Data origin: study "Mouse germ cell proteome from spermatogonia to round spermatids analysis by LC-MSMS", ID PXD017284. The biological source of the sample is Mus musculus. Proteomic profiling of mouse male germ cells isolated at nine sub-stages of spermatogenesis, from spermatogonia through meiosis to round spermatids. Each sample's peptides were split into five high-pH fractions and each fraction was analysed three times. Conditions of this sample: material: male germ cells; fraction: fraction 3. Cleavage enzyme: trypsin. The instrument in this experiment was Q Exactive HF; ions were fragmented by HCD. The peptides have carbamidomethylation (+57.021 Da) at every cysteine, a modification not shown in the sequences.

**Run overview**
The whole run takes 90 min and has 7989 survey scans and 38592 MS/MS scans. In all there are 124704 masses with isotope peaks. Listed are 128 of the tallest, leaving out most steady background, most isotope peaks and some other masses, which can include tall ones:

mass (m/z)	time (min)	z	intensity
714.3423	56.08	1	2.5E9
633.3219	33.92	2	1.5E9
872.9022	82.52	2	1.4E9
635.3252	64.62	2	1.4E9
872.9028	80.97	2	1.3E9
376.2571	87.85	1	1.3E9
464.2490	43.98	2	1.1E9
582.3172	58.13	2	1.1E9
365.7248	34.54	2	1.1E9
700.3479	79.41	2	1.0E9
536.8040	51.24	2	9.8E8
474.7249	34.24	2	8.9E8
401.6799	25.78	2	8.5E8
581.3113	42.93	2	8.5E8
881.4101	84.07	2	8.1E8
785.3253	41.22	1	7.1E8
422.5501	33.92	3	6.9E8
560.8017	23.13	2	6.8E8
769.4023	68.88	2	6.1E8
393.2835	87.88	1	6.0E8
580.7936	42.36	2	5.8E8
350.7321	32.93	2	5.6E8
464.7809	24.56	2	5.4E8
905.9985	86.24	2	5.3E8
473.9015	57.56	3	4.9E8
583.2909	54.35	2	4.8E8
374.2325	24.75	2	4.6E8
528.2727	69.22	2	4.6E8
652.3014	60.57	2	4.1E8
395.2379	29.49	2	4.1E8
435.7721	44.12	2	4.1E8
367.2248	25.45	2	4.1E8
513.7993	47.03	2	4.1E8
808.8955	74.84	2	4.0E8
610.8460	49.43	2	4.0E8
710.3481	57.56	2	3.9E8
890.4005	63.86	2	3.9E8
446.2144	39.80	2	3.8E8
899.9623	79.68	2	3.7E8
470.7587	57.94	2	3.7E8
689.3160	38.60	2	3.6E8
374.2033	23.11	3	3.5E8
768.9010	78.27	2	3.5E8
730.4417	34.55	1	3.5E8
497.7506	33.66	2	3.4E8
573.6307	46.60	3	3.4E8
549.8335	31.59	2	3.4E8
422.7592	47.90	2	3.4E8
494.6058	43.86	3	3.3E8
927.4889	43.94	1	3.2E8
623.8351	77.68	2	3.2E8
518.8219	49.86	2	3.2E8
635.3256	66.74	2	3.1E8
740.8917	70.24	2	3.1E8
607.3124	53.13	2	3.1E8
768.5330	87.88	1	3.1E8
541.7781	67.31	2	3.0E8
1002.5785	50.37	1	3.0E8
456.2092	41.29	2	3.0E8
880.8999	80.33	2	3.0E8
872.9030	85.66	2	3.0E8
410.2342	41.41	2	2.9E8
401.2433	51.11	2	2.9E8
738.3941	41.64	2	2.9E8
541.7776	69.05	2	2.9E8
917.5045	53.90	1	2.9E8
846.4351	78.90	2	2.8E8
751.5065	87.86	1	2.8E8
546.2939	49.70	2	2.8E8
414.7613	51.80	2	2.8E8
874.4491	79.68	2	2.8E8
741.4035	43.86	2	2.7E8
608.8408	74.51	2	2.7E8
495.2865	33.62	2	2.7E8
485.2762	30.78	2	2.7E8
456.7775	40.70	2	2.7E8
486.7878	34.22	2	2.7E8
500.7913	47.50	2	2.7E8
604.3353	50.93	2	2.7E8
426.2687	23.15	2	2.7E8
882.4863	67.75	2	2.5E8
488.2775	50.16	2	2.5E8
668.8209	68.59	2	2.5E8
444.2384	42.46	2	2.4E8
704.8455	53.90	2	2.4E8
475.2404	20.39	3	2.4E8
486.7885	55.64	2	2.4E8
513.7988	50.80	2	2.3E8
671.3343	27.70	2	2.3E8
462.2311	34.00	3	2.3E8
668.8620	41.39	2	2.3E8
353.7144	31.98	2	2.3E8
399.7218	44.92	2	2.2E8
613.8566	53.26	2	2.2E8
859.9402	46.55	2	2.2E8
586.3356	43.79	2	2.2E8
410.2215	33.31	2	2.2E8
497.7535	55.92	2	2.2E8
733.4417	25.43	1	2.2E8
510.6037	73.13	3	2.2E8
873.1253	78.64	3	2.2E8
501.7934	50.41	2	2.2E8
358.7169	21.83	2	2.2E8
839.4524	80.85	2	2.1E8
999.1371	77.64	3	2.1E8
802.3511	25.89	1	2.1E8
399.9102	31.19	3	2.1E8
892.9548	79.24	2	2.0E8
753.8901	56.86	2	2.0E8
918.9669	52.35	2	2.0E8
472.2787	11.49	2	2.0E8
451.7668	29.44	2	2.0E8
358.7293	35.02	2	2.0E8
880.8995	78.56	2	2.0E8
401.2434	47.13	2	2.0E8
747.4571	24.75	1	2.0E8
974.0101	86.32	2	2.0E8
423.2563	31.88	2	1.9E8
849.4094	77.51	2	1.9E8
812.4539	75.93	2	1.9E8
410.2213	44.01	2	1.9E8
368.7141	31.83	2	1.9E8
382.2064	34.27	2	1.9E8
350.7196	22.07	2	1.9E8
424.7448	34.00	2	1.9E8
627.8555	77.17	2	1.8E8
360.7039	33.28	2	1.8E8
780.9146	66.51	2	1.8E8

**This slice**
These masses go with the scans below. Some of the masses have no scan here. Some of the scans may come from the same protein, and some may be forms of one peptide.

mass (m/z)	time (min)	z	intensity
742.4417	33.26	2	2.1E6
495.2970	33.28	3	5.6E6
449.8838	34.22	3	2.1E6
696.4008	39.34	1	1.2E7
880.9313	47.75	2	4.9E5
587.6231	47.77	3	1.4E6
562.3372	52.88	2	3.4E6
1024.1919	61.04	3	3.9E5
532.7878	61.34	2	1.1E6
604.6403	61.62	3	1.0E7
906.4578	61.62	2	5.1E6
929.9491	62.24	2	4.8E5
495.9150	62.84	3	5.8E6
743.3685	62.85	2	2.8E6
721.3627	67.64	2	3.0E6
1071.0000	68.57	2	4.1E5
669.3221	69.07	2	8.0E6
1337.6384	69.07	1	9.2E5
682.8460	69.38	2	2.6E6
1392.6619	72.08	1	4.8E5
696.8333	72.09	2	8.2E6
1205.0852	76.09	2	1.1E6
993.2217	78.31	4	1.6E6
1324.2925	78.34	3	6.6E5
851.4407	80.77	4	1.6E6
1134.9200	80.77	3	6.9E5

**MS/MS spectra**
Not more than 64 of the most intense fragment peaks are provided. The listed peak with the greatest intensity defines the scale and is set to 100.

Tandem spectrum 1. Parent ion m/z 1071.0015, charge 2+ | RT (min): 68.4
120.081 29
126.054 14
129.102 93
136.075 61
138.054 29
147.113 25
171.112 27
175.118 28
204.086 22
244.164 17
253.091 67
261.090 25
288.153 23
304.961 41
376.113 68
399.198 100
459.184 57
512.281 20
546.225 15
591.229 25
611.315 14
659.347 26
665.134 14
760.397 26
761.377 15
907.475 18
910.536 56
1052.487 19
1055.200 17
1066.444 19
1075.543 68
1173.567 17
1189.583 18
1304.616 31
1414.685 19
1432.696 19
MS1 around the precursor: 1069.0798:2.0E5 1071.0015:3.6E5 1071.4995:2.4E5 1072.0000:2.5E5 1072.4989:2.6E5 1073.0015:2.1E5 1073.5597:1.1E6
Likeliest peptide: VAMEDYKDNPAFTFLHDK
Probability correct: 99%
Protein: SURP and G-patch domain-containing protein 1 (Sugp1, Q8CH02)
Peak identities:
120.081 F immonium
129.102 y1-H2O
136.075 Y immonium
147.113 y1
171.112 b2
253.091 int HD
261.090 int ME
376.113 int MED
399.198 y3
512.281 y4
546.225 b5
659.347 y5
760.397 y6
907.475 y7
1066.444 b9
1075.543 y9
1189.583 y10
1304.616 y11
1414.685 y12-H2O
1432.696 y12

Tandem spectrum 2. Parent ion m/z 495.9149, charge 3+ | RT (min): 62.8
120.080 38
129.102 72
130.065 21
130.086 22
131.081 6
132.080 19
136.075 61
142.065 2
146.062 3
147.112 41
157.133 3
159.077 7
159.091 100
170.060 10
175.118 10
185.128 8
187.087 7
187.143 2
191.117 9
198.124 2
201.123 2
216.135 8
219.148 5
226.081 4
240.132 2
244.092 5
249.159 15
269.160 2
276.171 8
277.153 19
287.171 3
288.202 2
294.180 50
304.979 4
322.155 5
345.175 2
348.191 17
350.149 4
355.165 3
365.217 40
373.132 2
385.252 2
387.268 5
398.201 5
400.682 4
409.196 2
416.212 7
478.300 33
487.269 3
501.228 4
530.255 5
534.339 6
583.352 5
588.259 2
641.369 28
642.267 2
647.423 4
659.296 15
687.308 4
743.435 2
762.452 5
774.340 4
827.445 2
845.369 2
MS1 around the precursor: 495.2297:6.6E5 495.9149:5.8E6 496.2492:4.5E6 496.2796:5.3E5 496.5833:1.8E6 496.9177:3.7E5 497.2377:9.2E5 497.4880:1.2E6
Likeliest peptide: ASKENEWYLAFK
Probability correct: 99%
Protein: DNA mismatch repair protein Msh2 (Msh2, P43247)
Peak identities:
120.080 F immonium
129.102 y1-H2O
130.086 y1-NH3
131.081 a2
136.075 Y immonium
147.112 y1
157.133 int LA-CO
159.077 b2
159.091 W immonium
185.128 int LA
198.124 int SK-H2O
216.135 int SK
226.081 int EN-H2O
244.092 int EN
269.160 b3-H2O
276.171 y2-H2O
277.153 y2-NH3
287.171 b3
294.180 y2
322.155 int WY-CO
345.175 int SKE
348.191 y3-NH3
350.149 int WY
365.217 y3
373.132 int ENE
398.201 b4-H2O
416.212 b4
478.300 y4
501.228 int KENE
530.255 b5
641.369 y5
642.267 b6-NH3
659.296 b6
827.445 y6
845.369 b7

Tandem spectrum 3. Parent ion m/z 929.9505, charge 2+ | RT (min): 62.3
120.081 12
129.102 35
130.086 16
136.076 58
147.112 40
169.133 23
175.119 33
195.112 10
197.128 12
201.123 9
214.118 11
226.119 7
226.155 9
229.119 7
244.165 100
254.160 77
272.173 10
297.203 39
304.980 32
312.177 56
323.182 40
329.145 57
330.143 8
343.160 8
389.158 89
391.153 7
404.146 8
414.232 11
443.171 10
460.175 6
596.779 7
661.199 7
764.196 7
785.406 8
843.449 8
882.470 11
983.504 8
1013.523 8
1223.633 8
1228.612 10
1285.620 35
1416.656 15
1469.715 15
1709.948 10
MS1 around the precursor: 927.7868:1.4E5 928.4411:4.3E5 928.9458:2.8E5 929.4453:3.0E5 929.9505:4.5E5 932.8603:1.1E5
Likeliest peptide: VNDLMGTNMTILQDHR picked at isotope +1
Probability correct: 99%
Protein: Centrosomal protein of 63 kDa (Cep63, Q3UPP8)
Peak identities:
175.119 y1
214.118 b2
312.177 y2
329.145 b3
343.160 int NDL
882.470 y7
1013.523 y8
1228.612 y10
1285.620 y11
1416.656 y12

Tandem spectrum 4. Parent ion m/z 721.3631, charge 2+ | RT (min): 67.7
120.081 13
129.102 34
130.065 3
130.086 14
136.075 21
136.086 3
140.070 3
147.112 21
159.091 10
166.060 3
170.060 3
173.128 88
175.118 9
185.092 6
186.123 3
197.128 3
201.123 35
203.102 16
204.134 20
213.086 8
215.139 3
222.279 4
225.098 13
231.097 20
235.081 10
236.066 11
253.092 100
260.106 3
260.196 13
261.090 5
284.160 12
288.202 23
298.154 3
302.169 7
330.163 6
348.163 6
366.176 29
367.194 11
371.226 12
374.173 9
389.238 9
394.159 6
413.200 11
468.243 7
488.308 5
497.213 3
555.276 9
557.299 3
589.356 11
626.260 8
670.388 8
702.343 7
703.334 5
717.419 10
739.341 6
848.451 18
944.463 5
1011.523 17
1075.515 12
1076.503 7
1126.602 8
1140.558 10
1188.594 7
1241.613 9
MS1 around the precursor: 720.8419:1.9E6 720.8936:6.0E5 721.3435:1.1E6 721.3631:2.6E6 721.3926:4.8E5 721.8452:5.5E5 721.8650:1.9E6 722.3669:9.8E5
Likeliest peptide: SLTEYMQTVELK
Probability correct: 99%
Protein: Kinesin heavy chain isoform 5A (Kif5a, P33175)
Peak identities:
129.102 y1-H2O
130.086 y1-NH3
136.075 Y immonium
147.112 y1
173.128 a2
201.123 b2
260.196 y2
284.160 b3-H2O
302.169 b3
330.163 int TVE
371.226 y3-H2O
389.238 y3
394.159 int TEY
413.200 b4-H2O
488.308 y4
589.356 y5
717.419 y6
848.451 y7
1011.523 y8
1140.558 y9
1241.613 y10
Probably co-isolated: DHIMEIFSTYGK, charge 2, m/z 720.84; its peaks: y2 204.134, b2 253.092, b3 366.176, y3 367.194, y4 468.243, b4 497.213, y5 555.276, b5 626.260, y6 702.343, b6 739.341, y9 1075.515, y10 1188.594

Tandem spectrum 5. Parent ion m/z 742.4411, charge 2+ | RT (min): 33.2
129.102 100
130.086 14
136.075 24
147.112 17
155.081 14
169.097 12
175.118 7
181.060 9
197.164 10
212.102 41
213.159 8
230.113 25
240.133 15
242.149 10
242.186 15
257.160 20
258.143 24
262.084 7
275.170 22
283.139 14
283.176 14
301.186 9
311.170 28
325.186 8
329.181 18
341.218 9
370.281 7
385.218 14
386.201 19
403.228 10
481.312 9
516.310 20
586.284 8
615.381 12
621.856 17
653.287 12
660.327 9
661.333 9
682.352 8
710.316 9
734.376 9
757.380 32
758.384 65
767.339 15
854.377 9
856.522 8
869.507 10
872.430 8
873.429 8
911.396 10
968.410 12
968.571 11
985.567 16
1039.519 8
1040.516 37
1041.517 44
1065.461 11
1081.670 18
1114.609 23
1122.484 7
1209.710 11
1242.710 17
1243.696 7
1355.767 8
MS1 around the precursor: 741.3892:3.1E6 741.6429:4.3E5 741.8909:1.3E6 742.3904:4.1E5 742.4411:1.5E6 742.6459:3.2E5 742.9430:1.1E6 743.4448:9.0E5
Likeliest peptide: KLKEEIQVLQQK
Probability correct: 99%
Protein: Ubiquitin carboxyl-terminal hydrolase 28 (Usp28, Q5I043)
Peak identities:
129.102 y1-H2O
130.086 y1-NH3
147.112 y1
242.186 b2
257.160 y2-H2O
258.143 y2-NH3
275.170 y2
341.218 int IQV
370.281 b3
385.218 y3-H2O
386.201 y3-NH3
403.228 y3
481.312 b4-H2O
516.310 y4
615.381 y5
621.856 y10++
856.522 y7
869.507 b7
968.571 b8
985.567 y8
1081.670 b9
1114.609 y9
1209.710 b10
1242.710 y10
1355.767 y11

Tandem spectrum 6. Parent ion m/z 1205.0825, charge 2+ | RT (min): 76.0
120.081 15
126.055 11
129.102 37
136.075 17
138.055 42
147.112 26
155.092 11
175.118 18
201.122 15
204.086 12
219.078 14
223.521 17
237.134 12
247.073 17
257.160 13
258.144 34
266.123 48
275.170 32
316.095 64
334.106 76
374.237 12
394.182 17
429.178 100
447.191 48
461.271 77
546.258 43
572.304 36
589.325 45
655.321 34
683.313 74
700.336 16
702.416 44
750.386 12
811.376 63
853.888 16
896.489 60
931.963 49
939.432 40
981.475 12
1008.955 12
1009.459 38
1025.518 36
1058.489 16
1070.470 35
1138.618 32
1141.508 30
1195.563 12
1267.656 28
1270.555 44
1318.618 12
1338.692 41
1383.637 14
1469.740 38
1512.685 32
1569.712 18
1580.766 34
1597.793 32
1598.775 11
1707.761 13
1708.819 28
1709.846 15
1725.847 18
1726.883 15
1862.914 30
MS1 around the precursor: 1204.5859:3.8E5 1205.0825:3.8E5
Likeliest peptide: DMSLVHQQMAELEGHLQSVQK picked at isotope +1
Probability correct: 99%
Protein: Golgin subfamily A member 3 (Golga3, P55937)
Peak identities:
129.102 y1-H2O
147.112 y1
201.122 int SL
219.078 a2
237.134 int VH
247.073 b2
257.160 y2-H2O
258.144 y2-NH3
266.123 int HQ
275.170 y2
316.095 b3-H2O
334.106 b3
374.237 y3
394.182 int HQQ
429.178 b4-H2O
447.191 b4
461.271 y4
546.258 b5
572.304 y5-NH3
589.325 y5
655.321 a6
683.313 b6
702.416 y6
811.376 b7
853.888 b15++
896.489 y8
931.963 y16++
939.432 b8
1008.955 b18-H2O++
1009.459 b18-NH3++
1025.518 y9
1058.489 b19-H2O++
1070.470 b9
1138.618 y10
1141.508 b10
1195.563 prec-H2O++
1267.656 y11
1270.555 b11
1338.692 y12
1383.637 b12
1469.740 y13
1512.685 b13
1569.712 b14
1580.766 y14-NH3
1597.793 y14
1708.819 y15-NH3
1725.847 y15
1862.914 y16

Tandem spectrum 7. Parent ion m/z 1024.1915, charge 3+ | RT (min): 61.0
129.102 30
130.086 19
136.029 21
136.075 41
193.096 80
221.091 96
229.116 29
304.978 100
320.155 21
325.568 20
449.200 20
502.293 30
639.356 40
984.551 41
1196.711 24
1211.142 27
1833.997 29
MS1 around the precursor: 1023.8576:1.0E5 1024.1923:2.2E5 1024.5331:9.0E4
Likeliest peptide: GYVEEATLEDKPSQTSHIVFVVHGIGQK picked at isotope +2
Probability correct: 90%
Protein: Phospholipase DDHD1 (Ddhd1, Q80YA3)
Peak identities:
129.102 y1-H2O
130.086 y1-NH3
136.075 Y immonium
193.096 a2
221.091 b2
229.116 int VE
320.155 b3
449.200 b4
502.293 y5
639.356 y6
984.551 y9
1196.711 y11
1833.997 y17

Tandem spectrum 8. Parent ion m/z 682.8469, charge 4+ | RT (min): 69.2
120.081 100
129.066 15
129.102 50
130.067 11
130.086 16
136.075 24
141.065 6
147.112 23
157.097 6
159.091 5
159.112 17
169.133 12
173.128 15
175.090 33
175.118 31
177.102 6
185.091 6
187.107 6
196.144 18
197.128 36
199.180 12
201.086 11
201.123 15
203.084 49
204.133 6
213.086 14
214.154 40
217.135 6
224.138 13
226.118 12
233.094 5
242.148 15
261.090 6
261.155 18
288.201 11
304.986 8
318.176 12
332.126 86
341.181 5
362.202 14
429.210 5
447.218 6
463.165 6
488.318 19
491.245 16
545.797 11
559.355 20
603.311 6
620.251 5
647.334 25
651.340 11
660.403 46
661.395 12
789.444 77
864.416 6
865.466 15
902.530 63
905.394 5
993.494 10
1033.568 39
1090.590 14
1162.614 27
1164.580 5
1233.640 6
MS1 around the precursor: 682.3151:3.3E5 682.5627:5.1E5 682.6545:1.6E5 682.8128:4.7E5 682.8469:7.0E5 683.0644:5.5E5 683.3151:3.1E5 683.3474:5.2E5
Likeliest peptide: VGAGDSQLKGVSTFM[Oxidation]AEMLETASILR picked at isotope +1
Probability correct: 90%
Protein: DNA mismatch repair protein Msh2 (Msh2, P43247)
Peak identities:
120.081 F immonium
129.102 a2
157.097 b2
175.118 y1
288.201 y2
332.126 int AEM
488.318 y4
559.355 y5
660.403 y6
789.444 y7
902.530 y8
1033.568 y9
1162.614 y10
1164.580 y21++
1233.640 y11

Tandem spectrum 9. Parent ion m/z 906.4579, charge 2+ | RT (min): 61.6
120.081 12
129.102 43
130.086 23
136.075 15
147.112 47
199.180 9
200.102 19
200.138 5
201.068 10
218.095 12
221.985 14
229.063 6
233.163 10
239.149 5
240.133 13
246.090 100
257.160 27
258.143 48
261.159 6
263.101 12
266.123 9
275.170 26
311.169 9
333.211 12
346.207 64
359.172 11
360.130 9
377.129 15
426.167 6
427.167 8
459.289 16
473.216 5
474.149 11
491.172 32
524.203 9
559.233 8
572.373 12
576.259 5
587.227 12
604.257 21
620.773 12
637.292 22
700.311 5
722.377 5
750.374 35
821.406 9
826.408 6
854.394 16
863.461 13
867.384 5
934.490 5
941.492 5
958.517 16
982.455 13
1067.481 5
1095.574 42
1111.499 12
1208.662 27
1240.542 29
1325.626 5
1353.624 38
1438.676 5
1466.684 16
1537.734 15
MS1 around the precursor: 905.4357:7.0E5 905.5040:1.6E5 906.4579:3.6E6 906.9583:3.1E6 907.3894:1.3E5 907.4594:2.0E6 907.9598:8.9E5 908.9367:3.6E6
Likeliest peptide: MNMNILHQEELIAQK
Probability correct: 99%
Protein: SURP and G-patch domain-containing protein 1 (Sugp1, Q8CH02)
Peak identities:
129.102 y1-H2O
130.086 y1-NH3
147.112 y1
200.102 int AQ
218.095 a2
229.063 b2-NH3
246.090 b2
257.160 y2-H2O
258.143 y2-NH3
266.123 int HQ
275.170 y2
346.207 y3
359.172 int MNI
360.130 int NMN
377.129 b3
459.289 y4
473.216 int NMNI
474.149 b4-NH3
491.172 b4
572.373 y5
576.259 a5
587.227 b5-NH3
604.257 b5
620.773 b10++
700.311 b6-NH3
826.408 a7
854.394 b7
941.492 y8-NH3
958.517 y8
982.455 b8
1095.574 y9
1111.499 b9
1208.662 y10
1240.542 b10
1325.626 a11
1353.624 b11
1537.734 b13

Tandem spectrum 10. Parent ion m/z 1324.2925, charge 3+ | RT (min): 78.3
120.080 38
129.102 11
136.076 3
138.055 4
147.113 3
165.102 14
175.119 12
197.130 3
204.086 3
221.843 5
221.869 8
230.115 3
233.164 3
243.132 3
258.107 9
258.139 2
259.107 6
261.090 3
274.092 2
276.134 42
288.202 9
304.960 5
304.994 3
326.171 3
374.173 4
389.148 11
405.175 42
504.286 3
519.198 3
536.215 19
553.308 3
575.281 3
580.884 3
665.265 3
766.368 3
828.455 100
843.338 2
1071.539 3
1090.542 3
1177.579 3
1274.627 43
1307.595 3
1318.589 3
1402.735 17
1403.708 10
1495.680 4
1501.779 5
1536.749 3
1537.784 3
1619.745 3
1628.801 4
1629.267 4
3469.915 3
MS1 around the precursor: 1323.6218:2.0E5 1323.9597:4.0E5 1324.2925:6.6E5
Likeliest peptide: FQEMIETTLDM[Oxidation]DQVENHEFLVKPSFDPNLSELR picked at isotope +3
Probability correct: 90%
Protein: DNA mismatch repair protein Msh2 (Msh2, P43247)
Peak identities:
120.080 F immonium
175.119 y1
243.132 int IE
258.107 int QE
259.107 b2-NH3
261.090 int EM
276.134 b2
288.202 y2
374.173 int EMI
389.148 int QEM
405.175 b3
536.215 b4
828.455 y7
1071.539 y18++
1090.542 y9
1177.579 y10
1274.627 y11
1402.735 y12
1501.779 y13
1536.749 y26-NH3++

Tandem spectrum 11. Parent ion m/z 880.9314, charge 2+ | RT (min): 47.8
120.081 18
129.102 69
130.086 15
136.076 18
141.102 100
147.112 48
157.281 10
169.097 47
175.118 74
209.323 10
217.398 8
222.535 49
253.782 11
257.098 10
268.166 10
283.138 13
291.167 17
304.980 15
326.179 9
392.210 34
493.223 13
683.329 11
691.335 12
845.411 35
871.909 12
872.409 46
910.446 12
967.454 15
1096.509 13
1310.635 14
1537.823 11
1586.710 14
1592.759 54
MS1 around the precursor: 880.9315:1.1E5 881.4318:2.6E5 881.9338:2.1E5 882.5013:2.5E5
Likeliest peptide: APPNATLEHFYQTSGK
Probability correct: 99%
Protein: Ceramide synthase 2 (Cers2, Q924Z4)
Peak identities:
120.081 F immonium
129.102 y1-H2O
130.086 y1-NH3
136.076 Y immonium
141.102 a2
147.112 y1
169.097 b2
283.138 int PNA
291.167 y3
392.210 y4
683.329 y6
691.335 y12++
845.411 y15++
871.909 prec-H2O++
872.409 prec-NH3++
967.454 y8
1096.509 y9
1310.635 y11
1592.759 y14

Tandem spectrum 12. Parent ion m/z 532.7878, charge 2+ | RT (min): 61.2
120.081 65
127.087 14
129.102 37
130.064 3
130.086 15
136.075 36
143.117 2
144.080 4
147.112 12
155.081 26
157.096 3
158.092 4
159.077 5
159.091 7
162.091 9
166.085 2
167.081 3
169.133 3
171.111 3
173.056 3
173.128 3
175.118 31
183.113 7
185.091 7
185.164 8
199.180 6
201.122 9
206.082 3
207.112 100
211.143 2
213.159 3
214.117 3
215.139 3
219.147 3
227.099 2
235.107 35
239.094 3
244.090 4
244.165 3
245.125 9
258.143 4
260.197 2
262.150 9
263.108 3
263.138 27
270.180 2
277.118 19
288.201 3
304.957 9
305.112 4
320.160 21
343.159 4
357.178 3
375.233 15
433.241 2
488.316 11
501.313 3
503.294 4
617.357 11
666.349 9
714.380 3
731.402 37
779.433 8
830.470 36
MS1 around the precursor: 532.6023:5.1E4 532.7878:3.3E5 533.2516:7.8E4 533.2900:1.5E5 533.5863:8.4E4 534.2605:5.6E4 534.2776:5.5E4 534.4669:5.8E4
Likeliest peptide: SFVNEIISR
Probability correct: 99%
Protein: DNA mismatch repair protein Msh2 (Msh2, P43247)
Peak identities:
120.081 F immonium
158.092 y1-NH3
173.128 int IS-CO
175.118 y1
183.113 int IS-H2O
201.122 int IS
207.112 a2
214.117 int VN
235.107 b2
244.090 int NE
245.125 y2-NH3
262.150 y2
343.159 int VNE
357.178 int NEI
375.233 y3
488.316 y4
617.357 y5
714.380 y6-NH3
731.402 y6
830.470 y7

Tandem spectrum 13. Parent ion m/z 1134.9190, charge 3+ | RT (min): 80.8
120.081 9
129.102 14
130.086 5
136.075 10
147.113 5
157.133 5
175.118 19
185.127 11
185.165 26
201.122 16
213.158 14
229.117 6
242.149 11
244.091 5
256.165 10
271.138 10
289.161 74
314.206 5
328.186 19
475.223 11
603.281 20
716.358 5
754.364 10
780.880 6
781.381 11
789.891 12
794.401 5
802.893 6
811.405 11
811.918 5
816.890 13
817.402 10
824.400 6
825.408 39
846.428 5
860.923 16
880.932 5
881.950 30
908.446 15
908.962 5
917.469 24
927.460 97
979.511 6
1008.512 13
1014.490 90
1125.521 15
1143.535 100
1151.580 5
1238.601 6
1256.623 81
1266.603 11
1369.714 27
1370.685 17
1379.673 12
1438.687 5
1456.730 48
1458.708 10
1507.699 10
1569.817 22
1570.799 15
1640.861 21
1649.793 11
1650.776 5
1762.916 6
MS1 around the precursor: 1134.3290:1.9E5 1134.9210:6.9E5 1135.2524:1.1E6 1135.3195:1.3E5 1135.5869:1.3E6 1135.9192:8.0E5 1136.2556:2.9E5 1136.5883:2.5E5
Likeliest peptide: VIDLTHDNKDDLQAAIALSLLESPNIQADNR
Probability correct: 99%
Protein: Ubiquitin carboxyl-terminal hydrolase 28 (Usp28, Q5I043)
Peak identities:
157.133 int AI-CO
175.118 y1
185.127 int AI
185.165 a2
201.122 int LS
213.158 b2
229.117 int ID
242.149 int LQ
256.165 int AAI
271.138 int QAA
289.161 y2
314.206 int LSL
328.186 b3
475.223 y4
603.281 y5
716.358 y6
754.364 b13++
780.880 b14-H2O++
781.381 b14-NH3++
789.891 b14++
794.401 b7
811.918 y15-H2O++
816.890 b15-NH3++
825.408 b15++
881.950 b16++
908.446 b8
908.962 b17-NH3++
917.469 b17++
927.460 y8
1008.512 b19-H2O++
1014.490 y9
1125.521 y10-H2O
1143.535 y10
1151.580 b10
1238.601 y11-H2O
1256.623 y11
1266.603 b11
1369.714 y12
1379.673 b12
1456.730 y13
1569.817 y14
1640.861 y15
1649.793 b15
1762.916 b16

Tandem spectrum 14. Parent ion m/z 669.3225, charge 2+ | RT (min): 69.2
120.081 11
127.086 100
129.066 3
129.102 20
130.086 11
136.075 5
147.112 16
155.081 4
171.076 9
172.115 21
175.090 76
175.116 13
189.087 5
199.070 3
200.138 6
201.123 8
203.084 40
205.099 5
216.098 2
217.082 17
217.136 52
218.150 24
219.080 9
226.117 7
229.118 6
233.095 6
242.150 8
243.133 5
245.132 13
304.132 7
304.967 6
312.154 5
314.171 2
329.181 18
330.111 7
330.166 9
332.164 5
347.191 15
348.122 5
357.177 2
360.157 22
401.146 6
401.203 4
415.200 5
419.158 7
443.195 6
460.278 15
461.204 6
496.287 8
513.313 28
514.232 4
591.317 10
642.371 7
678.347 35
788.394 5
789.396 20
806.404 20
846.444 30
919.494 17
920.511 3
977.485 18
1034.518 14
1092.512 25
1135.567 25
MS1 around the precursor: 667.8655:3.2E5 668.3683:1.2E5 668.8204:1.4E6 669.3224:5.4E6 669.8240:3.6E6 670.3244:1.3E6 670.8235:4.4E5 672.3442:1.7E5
Likeliest peptide: AMTDLQSMLEAK
Probability correct: 99%
Protein: Golgin subfamily A member 3 (Golga3, P55937)
Peak identities:
129.102 y1-H2O
130.086 y1-NH3
147.112 y1
175.090 a2
189.087 int TD-CO
199.070 int TD-H2O
200.138 y2-H2O
201.123 y2-NH3
203.084 b2
205.099 int MT-CO
216.098 int QS
217.082 int TD
217.136 int ML-CO
218.150 y2
219.080 int SM
229.118 int DL
233.095 int MT
242.150 int LQ
243.133 int LE
245.132 int ML
304.132 b3
314.171 int LEA
329.181 y3-H2O
330.111 int MTD-H2O
330.166 y3-NH3
332.164 int SML
347.191 y3
348.122 int MTD
357.177 int DLQ
401.146 b4-H2O
419.158 b4
460.278 y4
461.204 int MTDL
514.232 b5-H2O
591.317 y5
678.347 y6
788.394 y7-H2O
806.404 y7
919.494 y8
1034.518 y9
1135.567 y10

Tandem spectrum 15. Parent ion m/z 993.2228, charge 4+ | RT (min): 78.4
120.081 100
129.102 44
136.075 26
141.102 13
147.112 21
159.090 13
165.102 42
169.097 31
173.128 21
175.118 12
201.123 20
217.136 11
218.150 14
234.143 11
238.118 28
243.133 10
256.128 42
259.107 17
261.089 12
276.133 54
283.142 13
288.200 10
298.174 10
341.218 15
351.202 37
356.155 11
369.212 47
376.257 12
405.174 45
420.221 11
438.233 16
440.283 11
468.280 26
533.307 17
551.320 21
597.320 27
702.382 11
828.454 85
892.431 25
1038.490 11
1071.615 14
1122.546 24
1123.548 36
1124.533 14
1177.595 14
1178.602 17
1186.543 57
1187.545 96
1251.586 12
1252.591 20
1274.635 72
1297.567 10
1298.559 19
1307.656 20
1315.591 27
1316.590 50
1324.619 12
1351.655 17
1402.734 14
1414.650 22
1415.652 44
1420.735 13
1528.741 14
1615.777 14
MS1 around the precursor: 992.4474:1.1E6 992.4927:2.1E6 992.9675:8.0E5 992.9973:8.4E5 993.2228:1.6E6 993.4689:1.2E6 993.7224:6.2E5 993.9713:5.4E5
Likeliest peptide: FQEMIETTLDM[Oxidation]DQVENHEFLVKPSFDPNLSELR picked at isotope +2
Probability correct: 55%
Close rivals: FQEM[Oxidation]IETTLDMDQVENHEFLVKPSFDPNLSELR picked at isotope +2, probability 30%
Protein: DNA mismatch repair protein Msh2 (Msh2, P43247)
Peak identities under the best match:
120.081 F immonium
175.118 y1
259.107 b2-NH3
276.133 b2
288.200 y2
405.174 b3
828.454 y7
1177.595 y10
1178.602 y10 iso1
1274.635 y11
1402.734 y12

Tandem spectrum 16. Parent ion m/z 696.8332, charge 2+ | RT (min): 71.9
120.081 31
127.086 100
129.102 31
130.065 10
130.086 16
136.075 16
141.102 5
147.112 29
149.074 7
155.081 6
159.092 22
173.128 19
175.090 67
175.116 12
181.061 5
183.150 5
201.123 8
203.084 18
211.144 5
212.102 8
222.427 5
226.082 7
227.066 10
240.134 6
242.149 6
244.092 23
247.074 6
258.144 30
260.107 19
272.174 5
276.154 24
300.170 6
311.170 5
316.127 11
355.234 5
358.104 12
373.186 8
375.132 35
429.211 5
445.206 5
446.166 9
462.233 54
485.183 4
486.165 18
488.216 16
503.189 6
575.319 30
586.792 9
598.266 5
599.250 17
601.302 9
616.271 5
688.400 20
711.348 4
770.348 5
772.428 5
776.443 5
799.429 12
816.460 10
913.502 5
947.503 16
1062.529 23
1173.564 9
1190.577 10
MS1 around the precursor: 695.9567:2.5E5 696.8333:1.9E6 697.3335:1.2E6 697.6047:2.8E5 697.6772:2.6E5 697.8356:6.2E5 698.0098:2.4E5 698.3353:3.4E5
Likeliest peptide: AMQDMQLLWEK
Probability correct: 99%
Protein: SURP and G-patch domain-containing protein 1 (Sugp1, Q8CH02)
Peak identities:
129.102 y1-H2O
130.086 y1-NH3
147.112 y1
159.092 W immonium
175.090 a2
203.084 b2
242.149 int QL
244.092 int QD
247.074 int DM
258.144 y2-H2O
260.107 int MQ
272.174 int LW-CO
276.154 y2
300.170 int LW
316.127 int WE
355.234 int QLL
373.186 int MQL
375.132 int MQD
429.211 int LWE
445.206 y3-NH3
446.166 b4
462.233 y3
488.216 int DMQL
503.189 int QDMQ
575.319 y4
586.792 y9-H2O++
688.400 y5
799.429 y6-NH3
816.460 y6
947.503 y7
1062.529 y8
1173.564 y9-NH3
1190.577 y9

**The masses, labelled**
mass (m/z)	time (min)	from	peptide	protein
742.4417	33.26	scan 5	KLKEEIQVLQQK	Usp28
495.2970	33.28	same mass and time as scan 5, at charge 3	KLKEEIQVLQQK	Usp28
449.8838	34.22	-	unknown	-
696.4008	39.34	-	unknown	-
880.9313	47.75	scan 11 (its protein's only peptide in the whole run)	APPNATLEHFYQTSGK	Cers2 (rests on one peptide)
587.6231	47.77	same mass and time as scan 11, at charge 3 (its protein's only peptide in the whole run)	APPNATLEHFYQTSGK	Cers2 (rests on one peptide)
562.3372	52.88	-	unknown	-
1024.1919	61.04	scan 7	GYVEEATLEDKPSQTSHIVFVVHGIGQK picked at isotope +2	Ddhd1
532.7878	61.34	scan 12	SFVNEIISR	Msh2
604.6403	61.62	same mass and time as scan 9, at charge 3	MNMNILHQEELIAQK	Sugp1
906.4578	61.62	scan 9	MNMNILHQEELIAQK	Sugp1
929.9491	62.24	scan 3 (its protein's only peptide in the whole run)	VNDLMGTNMTILQDHR picked at isotope +1	Cep63 (rests on one peptide)
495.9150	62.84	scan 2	ASKENEWYLAFK	Msh2
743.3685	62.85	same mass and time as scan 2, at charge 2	ASKENEWYLAFK	Msh2
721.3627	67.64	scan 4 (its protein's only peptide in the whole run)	SLTEYMQTVELK	Kif5a (rests on one peptide)
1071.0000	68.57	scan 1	VAMEDYKDNPAFTFLHDK	Sugp1
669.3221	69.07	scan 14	AMTDLQSMLEAK	Golga3
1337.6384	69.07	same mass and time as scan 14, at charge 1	AMTDLQSMLEAK	Golga3
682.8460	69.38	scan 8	VGAGDSQLKGVSTFM[Oxidation]AEMLETASILR picked at isotope +1	Msh2
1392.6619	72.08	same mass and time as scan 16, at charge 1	AMQDMQLLWEK	Sugp1
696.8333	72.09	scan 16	AMQDMQLLWEK	Sugp1
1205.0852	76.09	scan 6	DMSLVHQQMAELEGHLQSVQK picked at isotope +1	Golga3
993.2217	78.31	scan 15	FQEMIETTLDM[Oxidation]DQVENHEFLVKPSFDPNLSELR picked at isotope +2 (site uncertain)	Msh2
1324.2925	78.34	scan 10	FQEMIETTLDM[Oxidation]DQVENHEFLVKPSFDPNLSELR picked at isotope +3	Msh2
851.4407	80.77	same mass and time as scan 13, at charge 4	VIDLTHDNKDDLQAAIALSLLESPNIQADNR	Usp28
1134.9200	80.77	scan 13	VIDLTHDNKDDLQAAIALSLLESPNIQADNR	Usp28

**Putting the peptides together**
- Scans 1, 9 and 16: 3 peptides of SURP and G-patch domain-containing protein 1 (Sugp1, Q8CH02). These scans cover residues 28-42, 205-222 and 462-472 of its 643 residues.
- Scans 2, 8, 10, 12 and 15: 4 peptides of DNA mismatch repair protein Msh2 (Msh2, P43247). These scans cover residues 111-122, 450-482, 712-737 and 921-929 of its 935 residues.
- Scans 5 and 13: 2 peptides of Ubiquitin carboxyl-terminal hydrolase 28 (Usp28, Q5I043). These scans cover residues 91-121 and 415-426 of its 1051 residues.
- Scans 6 and 14: 2 peptides of Golgin subfamily A member 3 (Golga3, P55937). These scans cover residues 479-490 and 903-923 of its 1487 residues.